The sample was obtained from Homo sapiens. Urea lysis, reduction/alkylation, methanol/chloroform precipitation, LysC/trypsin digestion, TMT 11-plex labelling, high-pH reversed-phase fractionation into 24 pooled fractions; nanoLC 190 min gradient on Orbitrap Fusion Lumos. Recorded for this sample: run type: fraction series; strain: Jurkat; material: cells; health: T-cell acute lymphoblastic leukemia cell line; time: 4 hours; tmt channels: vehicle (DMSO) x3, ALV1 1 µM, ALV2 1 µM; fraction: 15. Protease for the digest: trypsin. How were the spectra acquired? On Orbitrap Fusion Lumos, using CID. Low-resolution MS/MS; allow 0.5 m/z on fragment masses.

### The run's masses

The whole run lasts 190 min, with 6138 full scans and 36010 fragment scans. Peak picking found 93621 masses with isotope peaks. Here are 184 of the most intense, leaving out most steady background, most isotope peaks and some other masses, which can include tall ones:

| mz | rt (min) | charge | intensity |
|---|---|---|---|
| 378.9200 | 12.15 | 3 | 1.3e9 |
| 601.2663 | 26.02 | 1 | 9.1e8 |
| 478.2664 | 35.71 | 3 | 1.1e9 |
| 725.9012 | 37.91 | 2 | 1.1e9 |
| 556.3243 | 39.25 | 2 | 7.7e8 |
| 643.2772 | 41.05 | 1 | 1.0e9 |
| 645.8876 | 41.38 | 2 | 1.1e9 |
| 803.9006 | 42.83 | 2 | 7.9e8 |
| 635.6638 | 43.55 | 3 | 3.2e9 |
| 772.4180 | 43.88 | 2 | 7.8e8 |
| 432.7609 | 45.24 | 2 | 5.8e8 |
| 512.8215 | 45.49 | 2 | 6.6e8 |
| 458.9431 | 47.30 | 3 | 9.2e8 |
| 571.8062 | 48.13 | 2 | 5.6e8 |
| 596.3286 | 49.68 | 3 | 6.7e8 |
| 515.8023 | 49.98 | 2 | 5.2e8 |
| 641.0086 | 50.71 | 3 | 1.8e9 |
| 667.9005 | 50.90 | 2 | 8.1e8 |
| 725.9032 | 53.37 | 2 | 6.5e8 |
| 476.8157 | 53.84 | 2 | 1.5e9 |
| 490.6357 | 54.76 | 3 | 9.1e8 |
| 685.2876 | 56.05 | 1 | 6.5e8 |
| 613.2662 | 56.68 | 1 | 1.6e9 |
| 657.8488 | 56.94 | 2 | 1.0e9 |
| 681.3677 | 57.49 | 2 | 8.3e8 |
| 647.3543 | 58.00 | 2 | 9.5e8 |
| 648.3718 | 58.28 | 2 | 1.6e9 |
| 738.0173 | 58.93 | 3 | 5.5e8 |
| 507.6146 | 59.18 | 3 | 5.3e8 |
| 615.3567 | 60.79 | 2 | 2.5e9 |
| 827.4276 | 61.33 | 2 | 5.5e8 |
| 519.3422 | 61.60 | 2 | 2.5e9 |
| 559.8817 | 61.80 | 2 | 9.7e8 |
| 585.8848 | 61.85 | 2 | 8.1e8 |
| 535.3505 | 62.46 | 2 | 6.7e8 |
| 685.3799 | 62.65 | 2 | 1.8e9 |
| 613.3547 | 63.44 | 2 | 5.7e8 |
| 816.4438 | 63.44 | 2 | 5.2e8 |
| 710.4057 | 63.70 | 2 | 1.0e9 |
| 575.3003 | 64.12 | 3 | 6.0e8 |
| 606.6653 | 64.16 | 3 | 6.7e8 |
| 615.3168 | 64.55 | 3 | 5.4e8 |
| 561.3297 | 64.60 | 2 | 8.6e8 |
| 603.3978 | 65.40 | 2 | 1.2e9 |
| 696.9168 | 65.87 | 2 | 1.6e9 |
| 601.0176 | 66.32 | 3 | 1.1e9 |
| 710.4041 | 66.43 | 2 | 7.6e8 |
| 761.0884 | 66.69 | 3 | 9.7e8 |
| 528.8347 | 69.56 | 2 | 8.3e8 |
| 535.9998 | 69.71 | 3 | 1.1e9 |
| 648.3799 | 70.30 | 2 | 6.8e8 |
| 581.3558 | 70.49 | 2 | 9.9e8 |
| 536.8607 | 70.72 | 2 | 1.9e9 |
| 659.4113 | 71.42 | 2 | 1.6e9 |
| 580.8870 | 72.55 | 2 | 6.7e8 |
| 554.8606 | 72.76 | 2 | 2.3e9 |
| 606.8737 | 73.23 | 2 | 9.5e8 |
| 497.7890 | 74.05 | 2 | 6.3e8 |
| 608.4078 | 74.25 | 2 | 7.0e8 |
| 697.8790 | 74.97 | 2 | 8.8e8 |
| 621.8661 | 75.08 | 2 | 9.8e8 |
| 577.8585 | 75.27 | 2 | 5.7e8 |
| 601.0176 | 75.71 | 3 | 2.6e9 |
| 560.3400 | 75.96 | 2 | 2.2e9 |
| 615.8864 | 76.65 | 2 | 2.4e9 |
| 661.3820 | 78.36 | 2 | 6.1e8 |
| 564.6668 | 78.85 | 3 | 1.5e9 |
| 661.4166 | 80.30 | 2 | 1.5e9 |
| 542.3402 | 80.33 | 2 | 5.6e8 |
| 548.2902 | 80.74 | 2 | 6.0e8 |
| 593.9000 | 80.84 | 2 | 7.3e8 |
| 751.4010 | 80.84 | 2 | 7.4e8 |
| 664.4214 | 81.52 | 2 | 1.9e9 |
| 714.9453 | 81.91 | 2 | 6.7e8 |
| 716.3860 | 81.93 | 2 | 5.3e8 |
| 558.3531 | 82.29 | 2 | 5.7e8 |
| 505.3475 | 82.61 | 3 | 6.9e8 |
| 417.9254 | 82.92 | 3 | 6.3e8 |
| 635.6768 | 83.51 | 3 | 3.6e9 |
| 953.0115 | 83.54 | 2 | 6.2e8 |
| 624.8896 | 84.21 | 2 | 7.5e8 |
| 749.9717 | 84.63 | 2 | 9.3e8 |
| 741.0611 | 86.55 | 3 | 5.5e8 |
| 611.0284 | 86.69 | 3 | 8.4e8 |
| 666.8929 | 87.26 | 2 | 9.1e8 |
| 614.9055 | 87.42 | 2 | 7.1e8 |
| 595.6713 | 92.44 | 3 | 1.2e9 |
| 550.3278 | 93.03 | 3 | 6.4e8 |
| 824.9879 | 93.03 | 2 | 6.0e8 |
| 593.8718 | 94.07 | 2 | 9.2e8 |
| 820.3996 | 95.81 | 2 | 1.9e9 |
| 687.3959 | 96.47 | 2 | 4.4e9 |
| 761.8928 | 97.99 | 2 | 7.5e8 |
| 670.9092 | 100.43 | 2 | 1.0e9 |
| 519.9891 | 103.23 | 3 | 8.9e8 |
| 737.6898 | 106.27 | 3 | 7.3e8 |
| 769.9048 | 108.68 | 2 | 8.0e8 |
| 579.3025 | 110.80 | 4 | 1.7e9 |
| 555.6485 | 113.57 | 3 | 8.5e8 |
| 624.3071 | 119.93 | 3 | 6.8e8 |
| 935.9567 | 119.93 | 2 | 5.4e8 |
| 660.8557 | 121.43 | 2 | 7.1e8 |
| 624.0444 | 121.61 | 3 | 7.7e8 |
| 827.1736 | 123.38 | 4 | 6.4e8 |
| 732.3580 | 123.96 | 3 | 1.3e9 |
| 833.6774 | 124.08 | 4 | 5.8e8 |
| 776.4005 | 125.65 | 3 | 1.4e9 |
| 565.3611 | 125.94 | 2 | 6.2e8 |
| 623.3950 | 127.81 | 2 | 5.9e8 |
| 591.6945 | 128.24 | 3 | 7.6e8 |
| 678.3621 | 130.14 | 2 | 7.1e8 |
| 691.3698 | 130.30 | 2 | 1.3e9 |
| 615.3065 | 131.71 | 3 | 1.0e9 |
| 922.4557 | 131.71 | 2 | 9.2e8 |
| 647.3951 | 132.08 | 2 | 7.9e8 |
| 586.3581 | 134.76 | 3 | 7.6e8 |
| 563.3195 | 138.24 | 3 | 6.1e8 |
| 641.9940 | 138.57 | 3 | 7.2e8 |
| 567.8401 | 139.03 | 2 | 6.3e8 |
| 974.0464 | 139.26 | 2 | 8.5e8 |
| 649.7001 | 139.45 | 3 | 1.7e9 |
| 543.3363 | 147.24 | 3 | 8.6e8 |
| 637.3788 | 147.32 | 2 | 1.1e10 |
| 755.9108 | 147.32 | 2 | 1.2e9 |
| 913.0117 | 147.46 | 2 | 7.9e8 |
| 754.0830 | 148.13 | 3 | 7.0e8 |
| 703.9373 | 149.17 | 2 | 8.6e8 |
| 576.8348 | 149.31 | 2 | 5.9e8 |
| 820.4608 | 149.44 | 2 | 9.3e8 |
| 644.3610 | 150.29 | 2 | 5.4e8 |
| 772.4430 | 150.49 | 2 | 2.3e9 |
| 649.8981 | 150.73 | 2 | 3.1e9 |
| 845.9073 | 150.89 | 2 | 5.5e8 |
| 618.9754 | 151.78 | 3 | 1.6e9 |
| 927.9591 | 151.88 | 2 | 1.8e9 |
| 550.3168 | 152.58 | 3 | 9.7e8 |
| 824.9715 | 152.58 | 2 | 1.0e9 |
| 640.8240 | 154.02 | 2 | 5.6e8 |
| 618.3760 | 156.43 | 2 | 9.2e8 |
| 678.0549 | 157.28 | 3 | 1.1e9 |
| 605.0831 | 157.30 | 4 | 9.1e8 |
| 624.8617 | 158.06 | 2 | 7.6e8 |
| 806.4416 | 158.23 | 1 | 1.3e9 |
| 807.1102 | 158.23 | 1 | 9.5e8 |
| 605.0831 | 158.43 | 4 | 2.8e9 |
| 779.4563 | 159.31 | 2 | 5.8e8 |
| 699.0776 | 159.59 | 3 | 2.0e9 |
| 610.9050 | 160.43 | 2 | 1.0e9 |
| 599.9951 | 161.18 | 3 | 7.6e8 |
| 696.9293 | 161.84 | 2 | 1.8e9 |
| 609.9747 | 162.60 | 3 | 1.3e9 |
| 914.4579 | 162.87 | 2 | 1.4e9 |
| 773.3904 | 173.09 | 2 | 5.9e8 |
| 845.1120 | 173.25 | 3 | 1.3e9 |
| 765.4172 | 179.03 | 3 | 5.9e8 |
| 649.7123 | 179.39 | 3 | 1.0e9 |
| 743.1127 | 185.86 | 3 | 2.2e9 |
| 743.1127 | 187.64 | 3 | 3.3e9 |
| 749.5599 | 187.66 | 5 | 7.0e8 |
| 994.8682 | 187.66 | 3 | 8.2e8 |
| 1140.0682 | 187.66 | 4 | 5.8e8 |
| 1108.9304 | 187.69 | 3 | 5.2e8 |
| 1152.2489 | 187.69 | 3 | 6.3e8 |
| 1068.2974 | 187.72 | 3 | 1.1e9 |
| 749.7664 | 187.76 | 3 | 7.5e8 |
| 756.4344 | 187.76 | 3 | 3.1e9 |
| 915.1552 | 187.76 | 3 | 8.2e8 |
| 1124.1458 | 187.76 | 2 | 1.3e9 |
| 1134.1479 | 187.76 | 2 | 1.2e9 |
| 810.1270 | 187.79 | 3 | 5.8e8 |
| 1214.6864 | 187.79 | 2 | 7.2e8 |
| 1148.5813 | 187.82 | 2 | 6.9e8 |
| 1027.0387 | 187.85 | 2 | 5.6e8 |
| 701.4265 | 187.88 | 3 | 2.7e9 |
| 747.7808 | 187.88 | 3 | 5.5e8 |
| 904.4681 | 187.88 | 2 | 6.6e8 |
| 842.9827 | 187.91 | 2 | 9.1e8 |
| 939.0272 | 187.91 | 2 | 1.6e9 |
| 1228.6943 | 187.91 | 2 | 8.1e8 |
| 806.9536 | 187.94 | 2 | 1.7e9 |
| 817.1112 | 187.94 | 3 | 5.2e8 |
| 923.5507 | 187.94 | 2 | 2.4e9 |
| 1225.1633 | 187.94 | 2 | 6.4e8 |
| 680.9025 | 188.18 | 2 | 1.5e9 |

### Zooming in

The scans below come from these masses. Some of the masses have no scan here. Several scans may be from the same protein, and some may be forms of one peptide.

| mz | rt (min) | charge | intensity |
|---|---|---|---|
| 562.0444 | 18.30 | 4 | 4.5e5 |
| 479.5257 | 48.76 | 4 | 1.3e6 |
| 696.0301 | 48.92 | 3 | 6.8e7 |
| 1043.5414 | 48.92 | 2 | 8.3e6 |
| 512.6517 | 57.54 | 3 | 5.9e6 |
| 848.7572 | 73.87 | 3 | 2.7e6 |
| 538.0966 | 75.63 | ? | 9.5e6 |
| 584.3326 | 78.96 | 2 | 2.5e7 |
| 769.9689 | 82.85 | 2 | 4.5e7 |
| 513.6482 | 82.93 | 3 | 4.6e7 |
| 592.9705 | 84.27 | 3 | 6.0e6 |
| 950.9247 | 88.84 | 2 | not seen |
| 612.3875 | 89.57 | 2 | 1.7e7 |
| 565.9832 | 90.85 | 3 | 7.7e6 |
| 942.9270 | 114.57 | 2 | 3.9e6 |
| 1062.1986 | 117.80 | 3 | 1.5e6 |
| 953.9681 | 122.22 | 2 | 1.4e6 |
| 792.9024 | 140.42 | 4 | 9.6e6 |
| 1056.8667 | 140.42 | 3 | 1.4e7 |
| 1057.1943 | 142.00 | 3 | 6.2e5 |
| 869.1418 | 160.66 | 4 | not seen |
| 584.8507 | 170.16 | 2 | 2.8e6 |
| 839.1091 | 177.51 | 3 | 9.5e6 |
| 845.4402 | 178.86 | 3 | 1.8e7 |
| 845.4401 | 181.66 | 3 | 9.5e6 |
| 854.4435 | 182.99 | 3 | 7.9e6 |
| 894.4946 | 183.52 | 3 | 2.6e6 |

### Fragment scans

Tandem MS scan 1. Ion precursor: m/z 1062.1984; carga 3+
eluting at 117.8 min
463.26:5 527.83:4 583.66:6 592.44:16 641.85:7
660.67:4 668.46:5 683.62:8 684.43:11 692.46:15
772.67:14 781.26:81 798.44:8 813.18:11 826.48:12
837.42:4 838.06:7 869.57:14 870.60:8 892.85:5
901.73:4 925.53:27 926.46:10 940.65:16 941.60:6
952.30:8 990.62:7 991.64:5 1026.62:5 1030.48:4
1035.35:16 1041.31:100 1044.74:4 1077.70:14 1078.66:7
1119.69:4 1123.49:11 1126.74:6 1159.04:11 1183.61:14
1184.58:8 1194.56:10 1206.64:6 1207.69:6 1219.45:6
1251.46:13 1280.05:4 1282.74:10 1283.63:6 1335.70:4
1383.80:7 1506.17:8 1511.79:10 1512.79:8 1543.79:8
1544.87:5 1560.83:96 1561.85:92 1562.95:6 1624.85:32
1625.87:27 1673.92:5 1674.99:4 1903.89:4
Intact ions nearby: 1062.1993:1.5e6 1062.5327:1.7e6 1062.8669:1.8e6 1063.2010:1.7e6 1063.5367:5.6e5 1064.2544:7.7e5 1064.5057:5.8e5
Proposed peptides: {"[TMT6plex]-YQM[Oxidation]TGVEEVTQIPQEEHAANGPELLR": 0.99}
From: Disintegrin and metalloproteinase domain-containing protein 10 (ADAM10, O14672)
Annotated peaks: 684.43: y6, 869.57: y8, 940.65: y9, 1077.70: y10, 1206.64: y11, 1335.70: y12, 1560.83: y14, 781.26: y14²⁺, 1673.92: y15, 837.42: y15²⁺, 901.73: y16²⁺, 952.30: y17²⁺, 826.48: b5, 527.83: b7²⁺, 1183.61: b8, 592.44: b8²⁺, 1282.74: b9, 692.46: b10²⁺, 1511.79: b11, 1624.85: b12, 813.18: b12²⁺, 1123.49: b17²⁺, 1159.04: b18²⁺, 1194.56: b19²⁺, 1251.46: b20²⁺, 1543.79: y14-NH3, 1026.62: a7, 798.44: y7 or a5, 925.53: b6 or b14²⁺, 870.60: y8 13C, 941.60: y9 13C, 1078.66: y10 13C, 1184.58: b8 13C, 1207.69: y11 13C, 1283.63: b9 13C, 1512.79: b11 13C, 1544.87: y14-NH3 13C, 1561.85: y14 13C, 1625.87: b12 13C, 1674.99: y15 13C

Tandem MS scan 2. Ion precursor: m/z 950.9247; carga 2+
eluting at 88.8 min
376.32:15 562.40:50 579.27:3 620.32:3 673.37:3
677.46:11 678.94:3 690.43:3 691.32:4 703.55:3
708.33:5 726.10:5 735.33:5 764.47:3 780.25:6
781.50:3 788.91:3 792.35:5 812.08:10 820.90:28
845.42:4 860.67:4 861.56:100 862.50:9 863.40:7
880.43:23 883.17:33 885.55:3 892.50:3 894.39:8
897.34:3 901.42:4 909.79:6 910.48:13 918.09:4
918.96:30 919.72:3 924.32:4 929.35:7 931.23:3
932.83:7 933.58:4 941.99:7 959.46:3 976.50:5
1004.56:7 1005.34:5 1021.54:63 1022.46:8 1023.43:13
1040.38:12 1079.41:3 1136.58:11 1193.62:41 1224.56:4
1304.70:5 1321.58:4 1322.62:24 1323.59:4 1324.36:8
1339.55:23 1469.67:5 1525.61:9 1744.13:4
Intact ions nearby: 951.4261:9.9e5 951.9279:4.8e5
Proposed peptides: {"LFGNM[Oxidation]EGDC[Carbamidomethyl]PSDWK[TMT6plex]": 0.99}
From: Transferrin receptor protein 1 (TFRC, P02786)
Annotated peaks: 376.32: y1, 562.40: y2, 677.46: y3, 764.47: y4, 861.56: y5, 1021.54: y6, 1136.58: y7, 1193.62: y8, 1322.62: y9, 1469.67: y10, 735.33: y10²⁺, 792.35: y11²⁺, 820.90: y12²⁺, 894.39: y13²⁺, 579.27: b5, 708.33: b6, 880.43: b8, 1040.38: b9, 1224.56: b11, 1339.55: b12, 1525.61: b13, 1004.56: y6-NH3, 1304.70: y9-H2O, 812.08: y12-H2O²⁺, 690.43: b6-H2O, 691.32: b6-NH3, 1023.43: b9-NH3, 1321.58: b12-H2O, 941.99: p-H2O²⁺, 862.50: y5 13C, 1323.59: y9 13C

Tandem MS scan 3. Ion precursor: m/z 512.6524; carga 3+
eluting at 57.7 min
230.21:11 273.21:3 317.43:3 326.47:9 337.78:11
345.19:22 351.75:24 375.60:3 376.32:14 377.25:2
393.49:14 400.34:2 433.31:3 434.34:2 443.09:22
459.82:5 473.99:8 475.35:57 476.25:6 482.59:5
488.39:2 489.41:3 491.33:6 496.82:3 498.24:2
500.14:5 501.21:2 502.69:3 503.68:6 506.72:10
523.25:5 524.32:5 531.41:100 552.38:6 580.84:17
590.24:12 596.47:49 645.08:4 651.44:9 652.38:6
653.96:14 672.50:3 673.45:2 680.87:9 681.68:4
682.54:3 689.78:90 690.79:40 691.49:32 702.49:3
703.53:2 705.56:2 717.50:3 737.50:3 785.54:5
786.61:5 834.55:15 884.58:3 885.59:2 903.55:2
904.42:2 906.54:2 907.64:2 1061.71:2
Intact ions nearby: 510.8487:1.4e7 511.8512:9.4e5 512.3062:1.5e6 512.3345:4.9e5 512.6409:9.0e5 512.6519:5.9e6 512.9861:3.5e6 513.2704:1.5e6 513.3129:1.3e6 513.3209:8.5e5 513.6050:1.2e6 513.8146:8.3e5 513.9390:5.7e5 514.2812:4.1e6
Proposed peptides: {"[TMT6plex]-DK[TMT6plex]PFDVK[TMT6plex]": 0.99}
From: Semaphorin-4D (SEMA4D, Q92854)
Annotated peaks: 376.32: y1, 475.35: y2, 590.24: y3, 737.50: y4, 834.55: y5, 596.47: y6²⁺, 345.19: b1, 702.49: b2, 351.75: b2²⁺, 400.34: b3²⁺, 473.99: b4²⁺, 1061.71: b5, 531.41: b5²⁺, 580.84: b6²⁺, 506.72: p-H2O³⁺, 377.25: y1 13C, 476.25: y2 13C

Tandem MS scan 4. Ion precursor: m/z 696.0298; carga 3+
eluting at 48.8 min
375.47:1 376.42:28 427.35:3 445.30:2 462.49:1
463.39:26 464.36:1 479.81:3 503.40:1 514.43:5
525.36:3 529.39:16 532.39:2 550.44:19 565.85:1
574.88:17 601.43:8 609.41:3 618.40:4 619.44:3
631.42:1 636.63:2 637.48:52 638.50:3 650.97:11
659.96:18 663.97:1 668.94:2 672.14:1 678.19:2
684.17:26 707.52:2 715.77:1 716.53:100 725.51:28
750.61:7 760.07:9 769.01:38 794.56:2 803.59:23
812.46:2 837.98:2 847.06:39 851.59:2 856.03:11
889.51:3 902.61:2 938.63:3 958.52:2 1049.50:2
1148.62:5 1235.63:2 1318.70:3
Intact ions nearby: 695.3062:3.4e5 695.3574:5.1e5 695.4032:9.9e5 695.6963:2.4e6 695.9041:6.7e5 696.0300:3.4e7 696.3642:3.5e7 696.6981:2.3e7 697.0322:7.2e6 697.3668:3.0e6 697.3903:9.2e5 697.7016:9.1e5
Proposed peptides: {"[TMT6plex]-SSVQEEC[Carbamidomethyl]VSTISSSK[TMT6plex]": 0.99}
From: tRNA methyltransferase 10 homolog C (TRMT10C, Q7L0Y3)
Annotated peaks: 463.39: y2, 550.44: y3, 637.48: y4, 750.61: y5, 851.59: y6, 938.63: y7, 503.40: b3, 631.42: b4, 889.51: b6, 1049.50: b7, 525.36: b7²⁺, 1148.62: b8, 574.88: b8²⁺, 1235.63: b9, 618.40: b9²⁺, 725.51: b11²⁺, 769.01: b12²⁺, 812.46: b13²⁺, 856.03: b14²⁺, 609.41: b9-H2O²⁺, 1318.70: b10-H2O, 659.96: b10-H2O²⁺, 716.53: b11-H2O²⁺, 760.07: b12-H2O²⁺, 803.59: b13-H2O²⁺, 847.06: b14-H2O²⁺, 376.42: y1 or a2, 464.36: y2 13C, 638.50: y4 13C

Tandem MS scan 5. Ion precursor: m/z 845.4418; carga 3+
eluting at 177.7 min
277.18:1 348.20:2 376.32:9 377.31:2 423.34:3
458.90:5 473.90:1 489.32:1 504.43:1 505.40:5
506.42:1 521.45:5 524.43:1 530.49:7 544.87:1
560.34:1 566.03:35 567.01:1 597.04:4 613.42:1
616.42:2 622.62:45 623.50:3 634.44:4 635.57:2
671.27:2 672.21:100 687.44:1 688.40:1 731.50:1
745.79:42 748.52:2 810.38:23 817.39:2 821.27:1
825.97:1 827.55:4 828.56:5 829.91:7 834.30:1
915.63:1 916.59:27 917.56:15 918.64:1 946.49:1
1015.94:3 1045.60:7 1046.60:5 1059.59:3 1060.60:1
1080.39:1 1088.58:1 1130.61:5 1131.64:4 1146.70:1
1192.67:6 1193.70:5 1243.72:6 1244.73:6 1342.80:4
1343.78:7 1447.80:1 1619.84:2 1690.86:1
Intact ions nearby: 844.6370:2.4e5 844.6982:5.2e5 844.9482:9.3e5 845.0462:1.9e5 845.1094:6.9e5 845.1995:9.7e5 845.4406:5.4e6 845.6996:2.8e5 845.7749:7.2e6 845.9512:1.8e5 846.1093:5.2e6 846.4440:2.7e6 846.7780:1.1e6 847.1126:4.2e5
Proposed peptides: {"[TMT6plex]-AEDNADTLALVFEAPNQ[Deamidated]EK[TMT6plex]": 0.80, "[TMT6plex]-AEDNADTLALVFEAPN[Deamidated]QEK[TMT6plex]": 0.15}
These differ only in where the modification sits.
From: Proliferating cell nuclear antigen (PCNA, P12004)
Annotated peaks under the best match: 376.32: y1, 505.40: y2, 634.44: y3, 748.52: y4, 916.59: y6, 458.90: y6²⁺, 1045.60: y7, 1192.67: y8, 597.04: y8²⁺, 946.49: b7, 1059.59: b8, 1130.61: b9, 566.03: b9²⁺, 1243.72: b10, 622.62: b10²⁺, 1342.80: b11, 672.21: b11²⁺, 745.79: b12²⁺, 810.38: b13²⁺, 616.42: y3-H2O, 827.55: y5-H2O, 377.31: y1 13C, 506.42: y2 13C, 635.57: y3 13C, 917.56: y6 13C, 1046.60: y7 13C, 1060.60: b8 13C, 1131.64: b9 13C, 1193.70: y8 13C

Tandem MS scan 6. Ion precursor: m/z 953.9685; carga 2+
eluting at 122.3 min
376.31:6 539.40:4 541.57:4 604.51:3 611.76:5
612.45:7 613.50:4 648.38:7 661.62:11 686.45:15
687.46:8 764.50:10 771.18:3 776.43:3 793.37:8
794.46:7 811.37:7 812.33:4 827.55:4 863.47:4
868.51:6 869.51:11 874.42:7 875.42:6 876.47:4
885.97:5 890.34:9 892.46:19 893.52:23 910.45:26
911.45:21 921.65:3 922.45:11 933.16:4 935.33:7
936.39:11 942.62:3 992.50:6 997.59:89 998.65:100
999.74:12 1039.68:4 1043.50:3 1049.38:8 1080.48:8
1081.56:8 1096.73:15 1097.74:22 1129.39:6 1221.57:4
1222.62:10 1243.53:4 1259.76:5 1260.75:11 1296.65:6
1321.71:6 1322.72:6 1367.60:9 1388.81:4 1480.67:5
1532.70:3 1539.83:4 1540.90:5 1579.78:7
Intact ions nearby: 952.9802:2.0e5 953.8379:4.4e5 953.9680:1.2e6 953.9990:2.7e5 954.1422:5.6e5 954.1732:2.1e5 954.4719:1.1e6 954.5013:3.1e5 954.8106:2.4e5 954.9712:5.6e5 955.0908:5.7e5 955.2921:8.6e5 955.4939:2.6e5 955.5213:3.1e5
Proposed peptides: {"ESSSEQYVPDVFYK[TMT6plex]": 0.90}
From: Nuclear protein localization protein 4 homolog (NPLOC4, Q8TAT6)
Annotated peaks: 376.31: y1, 539.40: y2, 686.45: y3, 997.59: y6, 1096.73: y7, 1259.76: y8, 648.38: b6, 811.37: b7, 910.45: b8, 1221.57: b11, 793.37: b7-H2O, 892.46: b8-H2O, 893.52: b8-NH3, 687.46: y3 13C, 812.33: b7 13C

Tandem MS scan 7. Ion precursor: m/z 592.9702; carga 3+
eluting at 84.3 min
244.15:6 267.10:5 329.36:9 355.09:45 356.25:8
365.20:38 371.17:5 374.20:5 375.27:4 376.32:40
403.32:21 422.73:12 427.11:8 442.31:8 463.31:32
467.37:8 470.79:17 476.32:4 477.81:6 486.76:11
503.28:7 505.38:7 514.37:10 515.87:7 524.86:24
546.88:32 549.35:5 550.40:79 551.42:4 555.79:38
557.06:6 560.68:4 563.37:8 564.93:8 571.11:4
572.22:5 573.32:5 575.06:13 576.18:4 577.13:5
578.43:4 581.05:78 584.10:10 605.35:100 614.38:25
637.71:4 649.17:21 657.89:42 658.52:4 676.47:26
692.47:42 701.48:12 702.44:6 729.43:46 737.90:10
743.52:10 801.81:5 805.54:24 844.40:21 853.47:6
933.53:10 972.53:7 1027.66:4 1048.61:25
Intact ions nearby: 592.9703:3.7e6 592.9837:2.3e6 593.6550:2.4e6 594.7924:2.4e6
Proposed peptides: {"[TMT6plex]-VFSLEQDPEEAQR": 0.99}
From: PH domain leucine-rich repeat-containing protein phosphatase 2 (PHLPP2, Q6ZVD8)
Annotated peaks: 374.20: y3, 503.28: y4, 729.43: y6, 365.20: y6²⁺, 844.40: y7, 422.73: y7²⁺, 972.53: y8, 486.76: y8²⁺, 329.36: b1, 476.32: b2, 563.37: b3, 676.47: b4, 805.54: b5, 403.32: b5²⁺, 933.53: b6, 467.37: b6²⁺, 1048.61: b7, 524.86: b7²⁺, 573.32: b8²⁺, 737.90: b11²⁺, 614.38: y5-H2O, 477.81: y8-H2O²⁺, 658.52: b4-H2O, 515.87: b7-H2O²⁺

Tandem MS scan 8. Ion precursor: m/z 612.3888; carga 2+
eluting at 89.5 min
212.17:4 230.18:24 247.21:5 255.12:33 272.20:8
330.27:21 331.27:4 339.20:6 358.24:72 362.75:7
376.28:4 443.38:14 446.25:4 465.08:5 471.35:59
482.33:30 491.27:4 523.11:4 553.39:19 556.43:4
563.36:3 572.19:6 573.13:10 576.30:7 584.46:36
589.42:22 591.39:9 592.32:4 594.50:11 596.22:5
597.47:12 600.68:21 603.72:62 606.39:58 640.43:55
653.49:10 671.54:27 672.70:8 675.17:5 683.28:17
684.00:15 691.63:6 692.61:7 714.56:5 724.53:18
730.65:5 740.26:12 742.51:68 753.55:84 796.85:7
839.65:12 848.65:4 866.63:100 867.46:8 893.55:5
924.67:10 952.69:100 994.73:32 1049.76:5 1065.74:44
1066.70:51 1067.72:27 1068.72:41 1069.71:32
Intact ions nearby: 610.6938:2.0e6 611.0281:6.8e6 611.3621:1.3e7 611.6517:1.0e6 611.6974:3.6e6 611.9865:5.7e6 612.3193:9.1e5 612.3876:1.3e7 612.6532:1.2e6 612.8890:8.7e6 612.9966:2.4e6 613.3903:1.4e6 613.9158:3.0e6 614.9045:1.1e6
Proposed peptides: {"[TMT6plex]-QILSAPLPR": 0.99}
From: Protein timeless homolog (TIMELESS, Q9UNS1)
Annotated peaks: 272.20: y2, 482.33: y4, 553.39: y5, 640.43: y6, 753.55: y7, 866.63: y8, 358.24: b1, 471.35: b2, 584.46: b3, 671.54: b4, 742.51: b5, 839.65: b6, 952.69: b7, 1049.76: b8, 848.65: y8-H2O, 653.49: b4-H2O, 724.53: b5-H2O, 330.27: a1, 443.38: a2, 556.43: a3, 714.56: a5, 924.67: a7, 603.72: p-H2O²⁺, 672.70: b4 13C, 867.46: y8 13C

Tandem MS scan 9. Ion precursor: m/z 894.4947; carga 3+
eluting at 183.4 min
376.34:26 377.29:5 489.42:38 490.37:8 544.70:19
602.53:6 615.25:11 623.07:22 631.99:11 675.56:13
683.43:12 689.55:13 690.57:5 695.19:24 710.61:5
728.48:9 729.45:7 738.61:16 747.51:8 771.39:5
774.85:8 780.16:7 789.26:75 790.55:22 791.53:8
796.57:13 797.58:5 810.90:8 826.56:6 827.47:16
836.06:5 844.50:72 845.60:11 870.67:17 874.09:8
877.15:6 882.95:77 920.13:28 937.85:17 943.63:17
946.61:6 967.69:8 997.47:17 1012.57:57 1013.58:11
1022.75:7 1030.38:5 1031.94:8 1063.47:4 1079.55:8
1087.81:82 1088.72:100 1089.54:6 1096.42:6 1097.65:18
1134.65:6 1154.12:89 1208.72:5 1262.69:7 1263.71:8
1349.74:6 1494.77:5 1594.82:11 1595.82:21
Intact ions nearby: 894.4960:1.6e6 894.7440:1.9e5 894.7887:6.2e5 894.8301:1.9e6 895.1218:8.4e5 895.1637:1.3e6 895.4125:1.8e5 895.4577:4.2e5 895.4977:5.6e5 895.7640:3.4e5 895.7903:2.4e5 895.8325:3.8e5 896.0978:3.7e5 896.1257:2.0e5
Proposed peptides: {"[TMT6plex]-QEPVITDSYSGSTPSITSLIK[TMT6plex]": 0.99}
From: DmX-like protein 1 (DMXL1, Q9Y485)
Annotated peaks: 376.34: y1, 489.42: y2, 602.53: y3, 689.55: y4, 790.55: y5, 1087.81: y8, 544.70: y8²⁺, 710.61: y12²⁺, 943.63: y16²⁺, 683.43: b4, 796.57: b5, 1012.57: b7, 1262.69: b9, 631.99: b9²⁺, 1349.74: b10, 675.56: b10²⁺, 747.51: b12²⁺, 1594.82: b13, 946.61: b16²⁺, 997.47: b17²⁺, 826.56: y14-H2O²⁺, 695.19: b11-H2O²⁺, 738.61: b12-H2O²⁺, 789.26: b13-H2O²⁺, 377.29: y1 13C, 490.37: y2 13C, 690.57: y4 13C, 791.53: y5 13C, 797.58: b5 13C, 1013.58: b7 13C

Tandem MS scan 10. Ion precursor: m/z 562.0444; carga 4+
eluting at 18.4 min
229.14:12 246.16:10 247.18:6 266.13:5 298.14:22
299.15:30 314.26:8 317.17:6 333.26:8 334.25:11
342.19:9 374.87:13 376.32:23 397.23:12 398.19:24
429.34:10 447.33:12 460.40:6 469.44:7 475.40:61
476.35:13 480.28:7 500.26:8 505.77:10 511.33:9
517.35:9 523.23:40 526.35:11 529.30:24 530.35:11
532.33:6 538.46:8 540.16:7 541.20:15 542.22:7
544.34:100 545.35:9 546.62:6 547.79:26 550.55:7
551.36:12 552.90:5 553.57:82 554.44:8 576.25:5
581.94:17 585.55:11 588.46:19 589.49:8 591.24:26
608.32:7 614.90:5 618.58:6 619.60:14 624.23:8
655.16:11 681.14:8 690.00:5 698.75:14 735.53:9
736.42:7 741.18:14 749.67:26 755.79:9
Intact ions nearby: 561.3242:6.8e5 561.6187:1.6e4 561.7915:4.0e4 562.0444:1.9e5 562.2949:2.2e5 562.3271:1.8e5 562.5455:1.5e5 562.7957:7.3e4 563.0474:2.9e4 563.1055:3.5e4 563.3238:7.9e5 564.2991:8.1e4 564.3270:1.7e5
Proposed peptides: {"[TMT6plex]-SYQQNSAHTNHC[Carbamidomethyl]IVK[TMT6plex]": 0.99}
From: Protein timeless homolog (TIMELESS, Q9UNS1)
Annotated peaks: 376.32: y1, 475.40: y2, 588.46: y3, 619.60: y8²⁺, 655.16: y9²⁺, 698.75: y10²⁺, 317.17: b1, 480.28: b2, 608.32: b3, 681.14: b10²⁺, 749.67: b11²⁺, 553.57: b12³⁺, 591.24: b3-NH3 or b13³⁺, 624.23: b9²⁺ or b14³⁺, 476.35: y2 13C, 589.49: y3 13C

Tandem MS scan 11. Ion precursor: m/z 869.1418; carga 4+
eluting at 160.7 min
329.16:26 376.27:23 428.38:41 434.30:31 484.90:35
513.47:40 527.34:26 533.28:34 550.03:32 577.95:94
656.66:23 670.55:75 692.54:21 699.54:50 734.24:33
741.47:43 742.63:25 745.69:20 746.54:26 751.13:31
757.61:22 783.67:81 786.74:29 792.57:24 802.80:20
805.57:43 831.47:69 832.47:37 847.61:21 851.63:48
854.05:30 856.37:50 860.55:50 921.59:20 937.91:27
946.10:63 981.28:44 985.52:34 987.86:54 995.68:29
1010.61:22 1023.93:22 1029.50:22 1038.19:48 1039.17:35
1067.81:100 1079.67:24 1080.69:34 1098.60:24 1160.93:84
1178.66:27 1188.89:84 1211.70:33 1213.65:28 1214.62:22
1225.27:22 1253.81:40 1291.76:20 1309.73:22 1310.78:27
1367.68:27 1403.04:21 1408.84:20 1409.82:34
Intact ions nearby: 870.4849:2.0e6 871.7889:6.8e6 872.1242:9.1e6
Proposed peptides: {"[TMT6plex]-VEMLEHGEWGSVC[Carbamidomethyl]DDTWDLEDAHVVC[Carbamidomethyl]R": 0.99}
From: T-cell differentiation antigen CD6 (CD6, P30203)
Annotated peaks: 434.30: y3, 533.28: y4, 741.47: y6, 856.37: y7, 985.52: y8, 1098.60: y9, 550.03: y9²⁺, 1213.65: y10, 751.13: y12²⁺, 946.10: y15²⁺, 995.68: y16²⁺, 1067.81: y18²⁺, 1160.93: y19²⁺, 1225.27: y20²⁺, 1253.81: y21²⁺, 329.16: b1, 831.47: b5, 484.90: b6²⁺, 513.47: b7²⁺, 699.54: b10²⁺, 792.57: b12²⁺, 987.86: b15²⁺, 1038.19: b16²⁺, 1188.89: b18²⁺, 1309.73: b20²⁺, 1403.04: b22²⁺, 981.28: b23³⁺, 577.95: b8²⁺ or y14³⁺, 742.63: y6 13C, 832.47: b5 13C, 1214.62: y10 13C

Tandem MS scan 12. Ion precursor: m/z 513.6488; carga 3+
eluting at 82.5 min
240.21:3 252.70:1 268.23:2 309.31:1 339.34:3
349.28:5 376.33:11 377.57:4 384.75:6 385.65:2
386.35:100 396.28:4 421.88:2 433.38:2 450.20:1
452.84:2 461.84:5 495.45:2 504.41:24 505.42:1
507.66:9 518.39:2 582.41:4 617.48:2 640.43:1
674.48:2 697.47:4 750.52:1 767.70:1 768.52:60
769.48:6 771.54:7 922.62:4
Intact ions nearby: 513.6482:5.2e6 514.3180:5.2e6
Proposed peptides: {"[TMT6plex]-APELGAPGIQK[TMT6plex]": 0.99}
From: Protein timeless homolog (TIMELESS, Q9UNS1)
Annotated peaks: 376.33: y1, 504.41: y2, 617.48: y3, 674.48: y4, 771.54: y5, 386.35: y5²⁺, 640.43: b4, 697.47: b5, 349.28: b5²⁺, 768.52: b6, 384.75: b6²⁺, 433.38: b7²⁺, 922.62: b8, 461.84: b8²⁺, 518.39: b9²⁺, 582.41: b10²⁺, 507.66: p-H2O³⁺, 505.42: y2 13C, 769.48: b6 13C

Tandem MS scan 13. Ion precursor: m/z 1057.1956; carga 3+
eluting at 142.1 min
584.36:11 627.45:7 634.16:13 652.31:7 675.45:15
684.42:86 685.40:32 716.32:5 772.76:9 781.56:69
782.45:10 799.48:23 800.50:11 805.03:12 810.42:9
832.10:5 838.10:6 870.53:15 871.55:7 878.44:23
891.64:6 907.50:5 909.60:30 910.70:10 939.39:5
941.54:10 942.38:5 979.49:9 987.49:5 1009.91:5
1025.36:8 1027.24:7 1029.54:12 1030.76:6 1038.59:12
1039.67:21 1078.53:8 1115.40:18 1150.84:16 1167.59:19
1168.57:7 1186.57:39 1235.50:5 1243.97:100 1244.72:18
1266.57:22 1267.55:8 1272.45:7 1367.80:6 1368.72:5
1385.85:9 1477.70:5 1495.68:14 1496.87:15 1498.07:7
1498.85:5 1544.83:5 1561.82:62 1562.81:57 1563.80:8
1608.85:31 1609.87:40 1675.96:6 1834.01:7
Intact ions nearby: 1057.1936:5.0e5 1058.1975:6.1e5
Relative to scan 1, this peptide measures about 15.01 Da lighter. Shared peaks include that scan's y6 and y14²⁺. Shifted by that mass, divided by the ion's charge: that scan's b19²⁺ to 1186.57, b20²⁺ to 1243.97.
Proposed peptides: {"[TMT6plex]-YQMTGVEEVTQIPQEEHAAN[Deamidated]GPELLR": 0.95}
From: Disintegrin and metalloproteinase domain-containing protein 10 (ADAM10, O14672)
Annotated peaks: 627.45: y5, 684.42: y6, 799.48: y7, 870.53: y8, 941.54: y9, 1078.53: y10, 1561.82: y14, 781.56: y14²⁺, 838.10: y15²⁺, 652.31: b3, 810.42: b5, 909.60: b6, 1038.59: b7, 1167.59: b8, 584.36: b8²⁺, 1266.57: b9, 1367.80: b10, 1495.68: b11, 1608.85: b12, 805.03: b12²⁺, 1834.01: b14, 1115.40: b17²⁺, 1150.84: b18²⁺, 1186.57: b19²⁺, 1243.97: b20²⁺, 1544.83: y14-NH3, 1477.70: b11-H2O, 685.40: y6 13C, 800.50: y7 13C, 871.55: y8 13C, 910.70: b6 13C, 942.38: y9 13C, 1168.57: b8 13C, 1267.55: b9 13C, 1368.72: b10 13C, 1496.87: b11 13C, 1562.81: y14 13C

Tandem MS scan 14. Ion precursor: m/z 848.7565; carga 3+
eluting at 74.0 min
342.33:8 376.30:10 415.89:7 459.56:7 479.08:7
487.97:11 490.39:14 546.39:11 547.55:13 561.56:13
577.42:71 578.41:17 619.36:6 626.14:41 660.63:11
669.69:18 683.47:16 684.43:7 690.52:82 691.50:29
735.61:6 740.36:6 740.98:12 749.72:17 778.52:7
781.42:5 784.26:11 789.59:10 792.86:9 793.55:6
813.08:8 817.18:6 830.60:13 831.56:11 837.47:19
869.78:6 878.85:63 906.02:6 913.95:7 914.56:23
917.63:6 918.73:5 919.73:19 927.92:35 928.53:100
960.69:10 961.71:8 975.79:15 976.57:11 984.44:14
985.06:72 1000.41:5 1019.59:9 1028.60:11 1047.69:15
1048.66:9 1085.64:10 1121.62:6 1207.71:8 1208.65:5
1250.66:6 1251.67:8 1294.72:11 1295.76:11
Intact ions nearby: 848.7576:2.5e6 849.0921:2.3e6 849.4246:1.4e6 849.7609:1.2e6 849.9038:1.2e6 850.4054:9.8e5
Proposed peptides: {"[TMT6plex]-GSTAHFSGFESC[Carbamidomethyl]SNGVISNK[TMT6plex]": 0.99}
From: Ran-binding protein 9 (RANBP9, Q96S59)
Annotated peaks: 376.30: y1, 490.39: y2, 577.42: y3, 690.52: y4, 789.59: y5, 960.69: y7, 1047.69: y8, 1207.71: y9, 1294.72: y10, 546.39: b4, 683.47: b5, 342.33: b5²⁺, 830.60: b6, 415.89: b6²⁺, 917.63: b7, 487.97: b8²⁺, 1121.62: b9, 561.56: b9²⁺, 1250.66: b10, 626.14: b10²⁺, 669.69: b11²⁺, 749.72: b12²⁺, 792.86: b13²⁺, 878.85: b15²⁺, 927.92: b16²⁺, 984.44: b17²⁺, 660.63: b11-H2O²⁺, 740.36: b12-H2O²⁺, 578.41: y3 13C, 684.43: b5 13C, 691.50: y4 13C, 961.71: y7 13C, 1048.66: y8 13C, 1208.65: y9 13C, 1295.76: y10 13C

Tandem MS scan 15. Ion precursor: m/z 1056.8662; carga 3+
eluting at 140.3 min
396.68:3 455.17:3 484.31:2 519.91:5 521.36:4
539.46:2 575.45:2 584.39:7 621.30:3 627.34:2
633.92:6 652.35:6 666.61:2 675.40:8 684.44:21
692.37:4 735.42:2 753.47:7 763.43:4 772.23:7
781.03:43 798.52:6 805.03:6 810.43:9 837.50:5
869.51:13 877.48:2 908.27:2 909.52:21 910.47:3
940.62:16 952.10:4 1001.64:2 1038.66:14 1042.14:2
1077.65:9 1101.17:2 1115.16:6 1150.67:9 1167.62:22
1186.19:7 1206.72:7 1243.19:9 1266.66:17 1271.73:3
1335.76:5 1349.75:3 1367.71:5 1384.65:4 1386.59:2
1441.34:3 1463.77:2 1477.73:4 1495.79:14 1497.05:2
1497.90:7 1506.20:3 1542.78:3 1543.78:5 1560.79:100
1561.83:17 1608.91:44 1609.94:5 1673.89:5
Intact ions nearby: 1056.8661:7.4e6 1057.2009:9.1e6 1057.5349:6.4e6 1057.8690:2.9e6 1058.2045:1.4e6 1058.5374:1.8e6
Against scan 13, this peptide measures about 0.99 Da lighter. Shared peaks include that scan's b9, b10, b11, b12, b17²⁺, b19²⁺, y5 and y6.
Proposed peptides: {"[TMT6plex]-YQMTGVEEVTQIPQEEHAANGPELLR": 0.99}
From: Disintegrin and metalloproteinase domain-containing protein 10 (ADAM10, O14672)
Annotated peaks: 627.34: y5, 684.44: y6, 798.52: y7, 869.51: y8, 940.62: y9, 1077.65: y10, 1206.72: y11, 1335.76: y12, 1463.77: y13, 1560.79: y14, 781.03: y14²⁺, 1673.89: y15, 837.50: y15²⁺, 952.10: y17²⁺, 1001.64: y18²⁺, 521.36: b2, 652.35: b3, 753.47: b4, 810.43: b5, 909.52: b6, 1038.66: b7, 1167.62: b8, 1266.66: b9, 1367.71: b10, 1495.79: b11, 1608.91: b12, 1115.16: b17²⁺, 1186.19: b19²⁺, 1243.19: b20²⁺, 1271.73: b21²⁺, 1384.65: b23²⁺, 1441.34: b24²⁺, 1497.90: b25²⁺, 1542.78: y14-H2O, 1543.78: y14-NH3, 1349.75: b10-H2O, 1477.73: b11-H2O, 1150.67: b18²⁺ or b8-NH3, 910.47: b6 13C, 1561.83: y14 13C, 1609.94: b12 13C

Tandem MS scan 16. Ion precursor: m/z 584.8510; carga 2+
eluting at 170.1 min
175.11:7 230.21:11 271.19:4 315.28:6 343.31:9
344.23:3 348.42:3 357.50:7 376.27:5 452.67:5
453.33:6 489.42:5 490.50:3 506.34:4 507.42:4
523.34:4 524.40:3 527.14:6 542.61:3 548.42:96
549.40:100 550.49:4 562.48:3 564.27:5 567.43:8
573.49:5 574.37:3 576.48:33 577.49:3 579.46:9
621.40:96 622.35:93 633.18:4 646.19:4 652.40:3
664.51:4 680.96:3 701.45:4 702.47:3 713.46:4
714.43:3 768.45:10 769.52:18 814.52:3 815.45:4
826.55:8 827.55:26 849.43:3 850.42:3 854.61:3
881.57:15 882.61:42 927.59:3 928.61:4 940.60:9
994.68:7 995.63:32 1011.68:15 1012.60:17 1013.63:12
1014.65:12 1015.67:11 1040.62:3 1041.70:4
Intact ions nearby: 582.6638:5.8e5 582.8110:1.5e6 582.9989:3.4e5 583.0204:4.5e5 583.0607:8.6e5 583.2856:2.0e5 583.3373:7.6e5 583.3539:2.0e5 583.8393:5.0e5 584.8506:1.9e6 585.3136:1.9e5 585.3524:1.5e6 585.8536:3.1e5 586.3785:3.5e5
Proposed peptides: {"[TMT6plex]-IYDFLIR": 0.95}
From: Transcriptional adapter 2-alpha (TADA2A, O75478)
Annotated peaks: 175.11: y1, 548.42: y4, 826.55: y6, 343.31: b1, 506.34: b2, 621.40: b3, 768.45: b4, 881.57: b5, 994.68: b6, 271.19: y2-NH3, 315.28: a1

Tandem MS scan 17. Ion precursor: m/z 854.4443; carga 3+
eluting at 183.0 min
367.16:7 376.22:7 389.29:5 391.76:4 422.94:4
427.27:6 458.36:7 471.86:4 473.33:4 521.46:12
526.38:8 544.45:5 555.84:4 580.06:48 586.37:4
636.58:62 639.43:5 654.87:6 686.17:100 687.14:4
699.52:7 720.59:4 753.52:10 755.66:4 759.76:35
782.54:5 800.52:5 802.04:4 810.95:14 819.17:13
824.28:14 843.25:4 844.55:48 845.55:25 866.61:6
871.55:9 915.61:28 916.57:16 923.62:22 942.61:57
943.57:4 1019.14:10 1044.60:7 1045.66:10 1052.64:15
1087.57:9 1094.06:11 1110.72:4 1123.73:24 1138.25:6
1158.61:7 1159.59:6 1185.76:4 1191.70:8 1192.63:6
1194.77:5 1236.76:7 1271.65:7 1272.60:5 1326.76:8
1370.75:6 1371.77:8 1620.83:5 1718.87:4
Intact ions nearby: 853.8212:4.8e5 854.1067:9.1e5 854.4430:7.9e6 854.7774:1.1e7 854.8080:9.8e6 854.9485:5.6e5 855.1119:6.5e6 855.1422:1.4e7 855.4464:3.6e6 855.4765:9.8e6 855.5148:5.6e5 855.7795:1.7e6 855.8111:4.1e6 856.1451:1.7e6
Proposed peptides: no peptide assigned

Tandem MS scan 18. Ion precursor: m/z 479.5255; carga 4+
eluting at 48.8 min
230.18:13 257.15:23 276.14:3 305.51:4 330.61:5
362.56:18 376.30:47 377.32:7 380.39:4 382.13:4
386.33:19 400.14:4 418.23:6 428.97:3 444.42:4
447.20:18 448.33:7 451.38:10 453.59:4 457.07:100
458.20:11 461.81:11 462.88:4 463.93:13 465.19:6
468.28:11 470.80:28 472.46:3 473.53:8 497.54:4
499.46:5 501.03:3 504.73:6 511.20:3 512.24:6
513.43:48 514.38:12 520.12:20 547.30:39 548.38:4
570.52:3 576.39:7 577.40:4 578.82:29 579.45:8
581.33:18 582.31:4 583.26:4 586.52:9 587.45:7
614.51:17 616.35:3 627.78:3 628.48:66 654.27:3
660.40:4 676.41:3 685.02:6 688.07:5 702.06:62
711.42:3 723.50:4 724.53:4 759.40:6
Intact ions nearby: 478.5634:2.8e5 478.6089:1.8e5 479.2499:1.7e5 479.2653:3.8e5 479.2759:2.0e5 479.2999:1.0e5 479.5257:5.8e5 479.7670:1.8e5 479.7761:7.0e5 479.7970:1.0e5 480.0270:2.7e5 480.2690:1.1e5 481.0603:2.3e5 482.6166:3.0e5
Proposed peptides: {"[TMT6plex]-STEPDRLQVFHK[TMT6plex]": 0.99}
From: Arginyl-tRNA--protein transferase 1 (ATE1, O95260)
Annotated peaks: 376.30: y1, 513.43: y2, 257.15: y2²⁺, 660.40: y3, 457.07: y9³⁺, 418.23: b2, 547.30: b3, 628.48: b9²⁺, 702.06: b10²⁺, 578.82: b8²⁺ or y7²⁺, 377.32: y1 13C, 514.38: y2 13C, 548.38: b3 13C

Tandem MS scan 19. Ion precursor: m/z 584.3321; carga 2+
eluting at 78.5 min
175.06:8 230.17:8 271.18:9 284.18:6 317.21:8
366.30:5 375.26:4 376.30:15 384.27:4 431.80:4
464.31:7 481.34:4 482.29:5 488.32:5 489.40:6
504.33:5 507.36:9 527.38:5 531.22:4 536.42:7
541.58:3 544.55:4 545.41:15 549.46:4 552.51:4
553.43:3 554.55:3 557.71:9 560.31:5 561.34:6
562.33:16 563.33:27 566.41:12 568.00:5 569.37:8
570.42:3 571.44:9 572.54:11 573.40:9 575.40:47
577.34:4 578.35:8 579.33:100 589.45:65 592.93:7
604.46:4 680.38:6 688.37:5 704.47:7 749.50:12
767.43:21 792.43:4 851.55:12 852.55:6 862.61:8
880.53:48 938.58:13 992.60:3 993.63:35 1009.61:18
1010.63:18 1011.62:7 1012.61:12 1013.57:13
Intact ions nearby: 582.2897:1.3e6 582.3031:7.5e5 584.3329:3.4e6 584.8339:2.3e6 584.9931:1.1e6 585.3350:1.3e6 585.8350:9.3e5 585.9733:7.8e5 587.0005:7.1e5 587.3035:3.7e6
Proposed peptides: {"[TMT6plex]-SFDTSLIR": 0.99}
From: Renin receptor (ATP6AP2, O75787)
Annotated peaks: 175.06: y1, 488.32: y4, 589.45: y5, 704.47: y6, 851.55: y7, 317.21: b1, 464.31: b2, 579.33: b3, 680.38: b4, 767.43: b5, 880.53: b6, 993.63: b7, 271.18: y2-NH3, 571.44: y5-H2O, 561.34: b3-H2O, 562.33: b3-NH3, 749.50: b5-H2O, 575.40: p-H2O²⁺

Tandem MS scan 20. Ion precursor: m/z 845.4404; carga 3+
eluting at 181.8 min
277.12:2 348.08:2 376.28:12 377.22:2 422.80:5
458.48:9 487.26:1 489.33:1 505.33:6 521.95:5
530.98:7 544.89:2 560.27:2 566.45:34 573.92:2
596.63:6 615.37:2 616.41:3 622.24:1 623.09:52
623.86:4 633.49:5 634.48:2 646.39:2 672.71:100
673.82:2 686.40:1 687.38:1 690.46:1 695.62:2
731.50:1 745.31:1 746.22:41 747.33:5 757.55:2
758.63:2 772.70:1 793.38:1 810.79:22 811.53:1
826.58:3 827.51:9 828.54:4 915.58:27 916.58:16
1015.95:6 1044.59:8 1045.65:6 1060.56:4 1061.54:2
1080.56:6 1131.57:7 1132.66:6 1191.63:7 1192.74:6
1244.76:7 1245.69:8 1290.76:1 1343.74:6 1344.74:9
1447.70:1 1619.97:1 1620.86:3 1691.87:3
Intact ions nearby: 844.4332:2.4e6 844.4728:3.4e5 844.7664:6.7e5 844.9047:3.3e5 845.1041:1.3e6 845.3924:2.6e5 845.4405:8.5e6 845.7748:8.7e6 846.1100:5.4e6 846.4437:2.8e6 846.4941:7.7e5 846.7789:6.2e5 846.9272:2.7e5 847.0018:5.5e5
Proposed peptides: {"[TMT6plex]-AEDN[Deamidated]ADTLALVFEAPNQEK[TMT6plex]": 0.95}
From: Proliferating cell nuclear antigen (PCNA, P12004)
Annotated peaks: 376.28: y1, 505.33: y2, 633.49: y3, 422.80: y5²⁺, 915.58: y6, 458.48: y6²⁺, 1044.59: y7, 1191.63: y8, 1290.76: y9, 1060.56: b8, 1131.57: b9, 566.45: b9²⁺, 1244.76: b10, 623.09: b10²⁺, 1343.74: b11, 672.71: b11²⁺, 746.22: b12²⁺, 810.79: b13²⁺, 615.37: y3-H2O, 616.41: y3-NH3, 826.58: y5-H2O, 827.51: y5-NH3, 377.22: y1 13C, 634.48: y3 13C, 828.54: y5-NH3 13C, 916.58: y6 13C, 1045.65: y7 13C, 1061.54: b8 13C, 1132.66: b9 13C, 1192.74: y8 13C

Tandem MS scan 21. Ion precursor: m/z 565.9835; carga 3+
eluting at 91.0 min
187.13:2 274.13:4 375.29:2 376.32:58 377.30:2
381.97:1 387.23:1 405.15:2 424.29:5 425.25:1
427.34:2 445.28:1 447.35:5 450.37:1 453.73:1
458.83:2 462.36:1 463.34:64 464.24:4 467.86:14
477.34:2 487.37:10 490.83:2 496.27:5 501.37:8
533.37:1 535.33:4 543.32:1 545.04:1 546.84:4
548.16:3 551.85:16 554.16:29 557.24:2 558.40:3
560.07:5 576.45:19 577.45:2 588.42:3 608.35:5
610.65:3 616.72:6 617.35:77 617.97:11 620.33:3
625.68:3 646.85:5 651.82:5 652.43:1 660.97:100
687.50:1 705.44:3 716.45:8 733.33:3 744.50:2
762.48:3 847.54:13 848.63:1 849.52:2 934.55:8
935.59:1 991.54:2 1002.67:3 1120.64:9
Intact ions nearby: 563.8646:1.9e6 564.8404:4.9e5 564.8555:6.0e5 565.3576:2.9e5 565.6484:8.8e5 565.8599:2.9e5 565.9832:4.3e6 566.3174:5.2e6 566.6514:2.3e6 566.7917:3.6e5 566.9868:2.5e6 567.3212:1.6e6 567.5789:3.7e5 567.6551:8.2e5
Proposed peptides: {"[TMT6plex]-GTLSQMSGELSK[TMT6plex]": 0.99}
From: Histone-lysine N-methyltransferase SETDB1 (SETDB1, Q15047)
Annotated peaks: 376.32: y1, 463.34: y2, 576.45: y3, 762.48: y5, 849.52: y6, 490.83: y7²⁺, 501.37: b3, 588.42: b4, 716.45: b5, 847.54: b6, 424.29: b6²⁺, 934.55: b7, 467.86: b7²⁺, 991.54: b8, 496.27: b8²⁺, 1120.64: b9, 617.35: b10²⁺, 660.97: b11²⁺, 558.40: y3-H2O, 458.83: b7-H2O²⁺, 487.37: b8-H2O²⁺, 551.85: b9-H2O²⁺, 608.35: b10-H2O²⁺, 377.30: y1 13C, 464.24: y2 13C, 577.45: y3 13C, 848.63: b6 13C, 935.59: b7 13C

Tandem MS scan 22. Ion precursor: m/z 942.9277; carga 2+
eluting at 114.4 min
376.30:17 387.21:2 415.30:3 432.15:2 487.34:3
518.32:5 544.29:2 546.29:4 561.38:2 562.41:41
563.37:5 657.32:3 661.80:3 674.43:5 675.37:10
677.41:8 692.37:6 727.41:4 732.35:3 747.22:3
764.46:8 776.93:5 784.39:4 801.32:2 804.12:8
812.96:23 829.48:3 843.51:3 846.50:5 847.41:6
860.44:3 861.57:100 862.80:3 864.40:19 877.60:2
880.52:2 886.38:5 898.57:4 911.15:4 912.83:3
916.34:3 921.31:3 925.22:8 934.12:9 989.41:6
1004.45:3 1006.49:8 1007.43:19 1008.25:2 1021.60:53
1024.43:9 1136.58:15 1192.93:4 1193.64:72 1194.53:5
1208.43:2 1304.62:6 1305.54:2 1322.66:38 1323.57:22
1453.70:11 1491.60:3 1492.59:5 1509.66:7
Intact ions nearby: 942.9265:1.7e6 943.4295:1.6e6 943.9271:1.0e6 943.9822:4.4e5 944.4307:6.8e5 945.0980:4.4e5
Against scan 2, the neutral mass is about 15.99 Da lighter. Shared peaks include that scan's y2, y3, y4, y5, y6, y7, y8 and y9. Shifted by that mass: that scan's b5 to 563.37, b6 to 692.37, b8 to 864.40, b9 to 1024.43, b11 to 1208.43.
Proposed peptides: {"LFGNMEGDC[Carbamidomethyl]PSDWK[TMT6plex]": 0.99}
From: Transferrin receptor protein 1 (TFRC, P02786)
Annotated peaks: 376.30: y1, 562.41: y2, 677.41: y3, 764.46: y4, 861.57: y5, 1021.60: y6, 1136.58: y7, 1193.64: y8, 1322.66: y9, 1453.70: y10, 727.41: y10²⁺, 784.39: y11²⁺, 812.96: y12²⁺, 432.15: b4, 563.37: b5, 692.37: b6, 864.40: b8, 1024.43: b9, 1208.43: b11, 1323.57: b12, 1509.66: b13, 843.51: y5-H2O, 1004.45: y6-NH3, 1304.62: y9-H2O, 415.30: b4-NH3, 546.29: b5-NH3, 674.43: b6-H2O, 675.37: b6-NH3, 732.35: b7-NH3, 846.50: b8-H2O, 847.41: b8-NH3, 1006.49: b9-H2O, 1007.43: b9-NH3, 1491.60: b13-H2O, 1492.59: b13-NH3, 934.12: p-H2O²⁺, 1008.25: b9-NH3 13C, 1194.53: y8 13C

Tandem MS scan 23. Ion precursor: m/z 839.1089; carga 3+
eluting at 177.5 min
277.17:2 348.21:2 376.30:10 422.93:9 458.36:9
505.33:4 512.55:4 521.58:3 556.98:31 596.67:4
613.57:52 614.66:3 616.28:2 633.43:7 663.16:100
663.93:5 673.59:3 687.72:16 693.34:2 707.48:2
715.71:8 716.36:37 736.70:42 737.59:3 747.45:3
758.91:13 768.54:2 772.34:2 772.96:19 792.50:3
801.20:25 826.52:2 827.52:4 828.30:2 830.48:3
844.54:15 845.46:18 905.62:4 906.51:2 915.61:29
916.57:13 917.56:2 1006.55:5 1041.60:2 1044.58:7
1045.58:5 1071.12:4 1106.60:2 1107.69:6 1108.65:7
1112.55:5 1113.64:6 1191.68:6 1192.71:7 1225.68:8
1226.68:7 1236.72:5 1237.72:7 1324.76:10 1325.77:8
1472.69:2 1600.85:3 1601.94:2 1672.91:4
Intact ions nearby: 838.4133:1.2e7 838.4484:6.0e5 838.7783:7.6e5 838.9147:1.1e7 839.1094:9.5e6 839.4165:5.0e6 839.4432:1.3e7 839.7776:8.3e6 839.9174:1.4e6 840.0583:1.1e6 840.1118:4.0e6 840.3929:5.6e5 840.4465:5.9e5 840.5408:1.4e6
Proposed peptides: {"[TMT6plex]-AEDNADT[Dehydrated]LALVFEAPNQEK[TMT6plex]": 0.45, "[TMT6plex]-AED[Dehydrated]NADTLALVFEAPNQEK[TMT6plex]": 0.20, "[TMT6plex]-AEDNAD[Dehydrated]TLALVFEAPNQEK[TMT6plex]": 0.20}
These differ only in where the modification sits.
From: Proliferating cell nuclear antigen (PCNA, P12004)
Annotated peaks under the best match: 376.30: y1, 505.33: y2, 633.43: y3, 747.45: y4, 844.54: y5, 422.93: y5²⁺, 915.61: y6, 458.36: y6²⁺, 1044.58: y7, 1191.68: y8, 845.46: b6, 1041.60: b8, 1112.55: b9, 556.98: b9²⁺, 1225.68: b10, 613.57: b10²⁺, 1324.76: b11, 663.16: b11²⁺, 736.70: b12²⁺, 1600.85: b13, 801.20: b13²⁺, 826.52: y5-H2O, 916.57: y6 13C, 1045.58: y7 13C, 1226.68: b10 13C, 1325.77: b11 13C, 1601.94: b13 13C

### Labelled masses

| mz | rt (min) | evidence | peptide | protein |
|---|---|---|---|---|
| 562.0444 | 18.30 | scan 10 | [TMT6plex]-SYQQNSAHTNHC[Carbamidomethyl]IVK[TMT6plex] | TIMELESS |
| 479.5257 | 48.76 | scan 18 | [TMT6plex]-STEPDRLQVFHK[TMT6plex] | ATE1 |
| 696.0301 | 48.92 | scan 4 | [TMT6plex]-SSVQEEC[Carbamidomethyl]VSTISSSK[TMT6plex] | TRMT10C |
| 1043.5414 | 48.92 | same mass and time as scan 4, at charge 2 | [TMT6plex]-SSVQEEC[Carbamidomethyl]VSTISSSK[TMT6plex] | TRMT10C |
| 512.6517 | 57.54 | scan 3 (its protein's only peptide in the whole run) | [TMT6plex]-DK[TMT6plex]PFDVK[TMT6plex] | SEMA4D (rests on one peptide) |
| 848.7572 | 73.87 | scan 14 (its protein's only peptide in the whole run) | [TMT6plex]-GSTAHFSGFESC[Carbamidomethyl]SNGVISNK[TMT6plex] | RANBP9 (rests on one peptide) |
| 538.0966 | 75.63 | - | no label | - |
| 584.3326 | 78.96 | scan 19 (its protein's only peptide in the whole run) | [TMT6plex]-SFDTSLIR | ATP6AP2 (rests on one peptide) |
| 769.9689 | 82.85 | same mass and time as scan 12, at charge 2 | [TMT6plex]-APELGAPGIQK[TMT6plex] | TIMELESS |
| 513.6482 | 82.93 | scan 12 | [TMT6plex]-APELGAPGIQK[TMT6plex] | TIMELESS |
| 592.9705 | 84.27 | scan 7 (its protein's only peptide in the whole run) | [TMT6plex]-VFSLEQDPEEAQR | PHLPP2 (rests on one peptide) |
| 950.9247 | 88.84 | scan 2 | LFGNM[Oxidation]EGDC[Carbamidomethyl]PSDWK[TMT6plex] | TFRC |
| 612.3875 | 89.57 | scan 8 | [TMT6plex]-QILSAPLPR | TIMELESS |
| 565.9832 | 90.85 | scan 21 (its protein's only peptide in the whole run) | [TMT6plex]-GTLSQMSGELSK[TMT6plex] | SETDB1 (rests on one peptide) |
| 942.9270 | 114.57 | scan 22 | LFGNMEGDC[Carbamidomethyl]PSDWK[TMT6plex] | TFRC |
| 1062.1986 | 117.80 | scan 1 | [TMT6plex]-YQM[Oxidation]TGVEEVTQIPQEEHAANGPELLR | ADAM10 |
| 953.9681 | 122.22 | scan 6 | ESSSEQYVPDVFYK[TMT6plex] | NPLOC4 |
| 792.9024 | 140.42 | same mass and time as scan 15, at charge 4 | [TMT6plex]-YQMTGVEEVTQIPQEEHAANGPELLR | ADAM10 |
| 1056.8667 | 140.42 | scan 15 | [TMT6plex]-YQMTGVEEVTQIPQEEHAANGPELLR | ADAM10 |
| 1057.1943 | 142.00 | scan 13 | [TMT6plex]-YQMTGVEEVTQIPQEEHAAN[Deamidated]GPELLR | ADAM10 |
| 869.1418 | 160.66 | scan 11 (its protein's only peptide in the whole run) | [TMT6plex]-VEMLEHGEWGSVC[Carbamidomethyl]DDTWDLEDAHVVC[Carbamidomethyl]R | CD6 (rests on one peptide) |
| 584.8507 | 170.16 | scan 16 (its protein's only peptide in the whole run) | [TMT6plex]-IYDFLIR | TADA2A (rests on one peptide) |
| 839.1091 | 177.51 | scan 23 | [TMT6plex]-AEDNADT[Dehydrated]LALVFEAPNQEK[TMT6plex] (site uncertain) | PCNA |
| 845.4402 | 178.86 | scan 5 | [TMT6plex]-AEDNADTLALVFEAPNQ[Deamidated]EK[TMT6plex] (site uncertain) | PCNA |
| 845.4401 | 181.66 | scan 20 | [TMT6plex]-AEDN[Deamidated]ADTLALVFEAPNQEK[TMT6plex] | PCNA |
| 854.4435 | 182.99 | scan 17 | no label | - |
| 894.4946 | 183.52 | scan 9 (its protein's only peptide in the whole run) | [TMT6plex]-QEPVITDSYSGSTPSITSLIK[TMT6plex] | DMXL1 (rests on one peptide) |

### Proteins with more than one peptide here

- Scans 8, 10 and 12: 3 peptides of Protein timeless homolog (TIMELESS, Q9UNS1). These scans cover residues 648-656, 713-727 and 1186-1196 of its 1208 residues.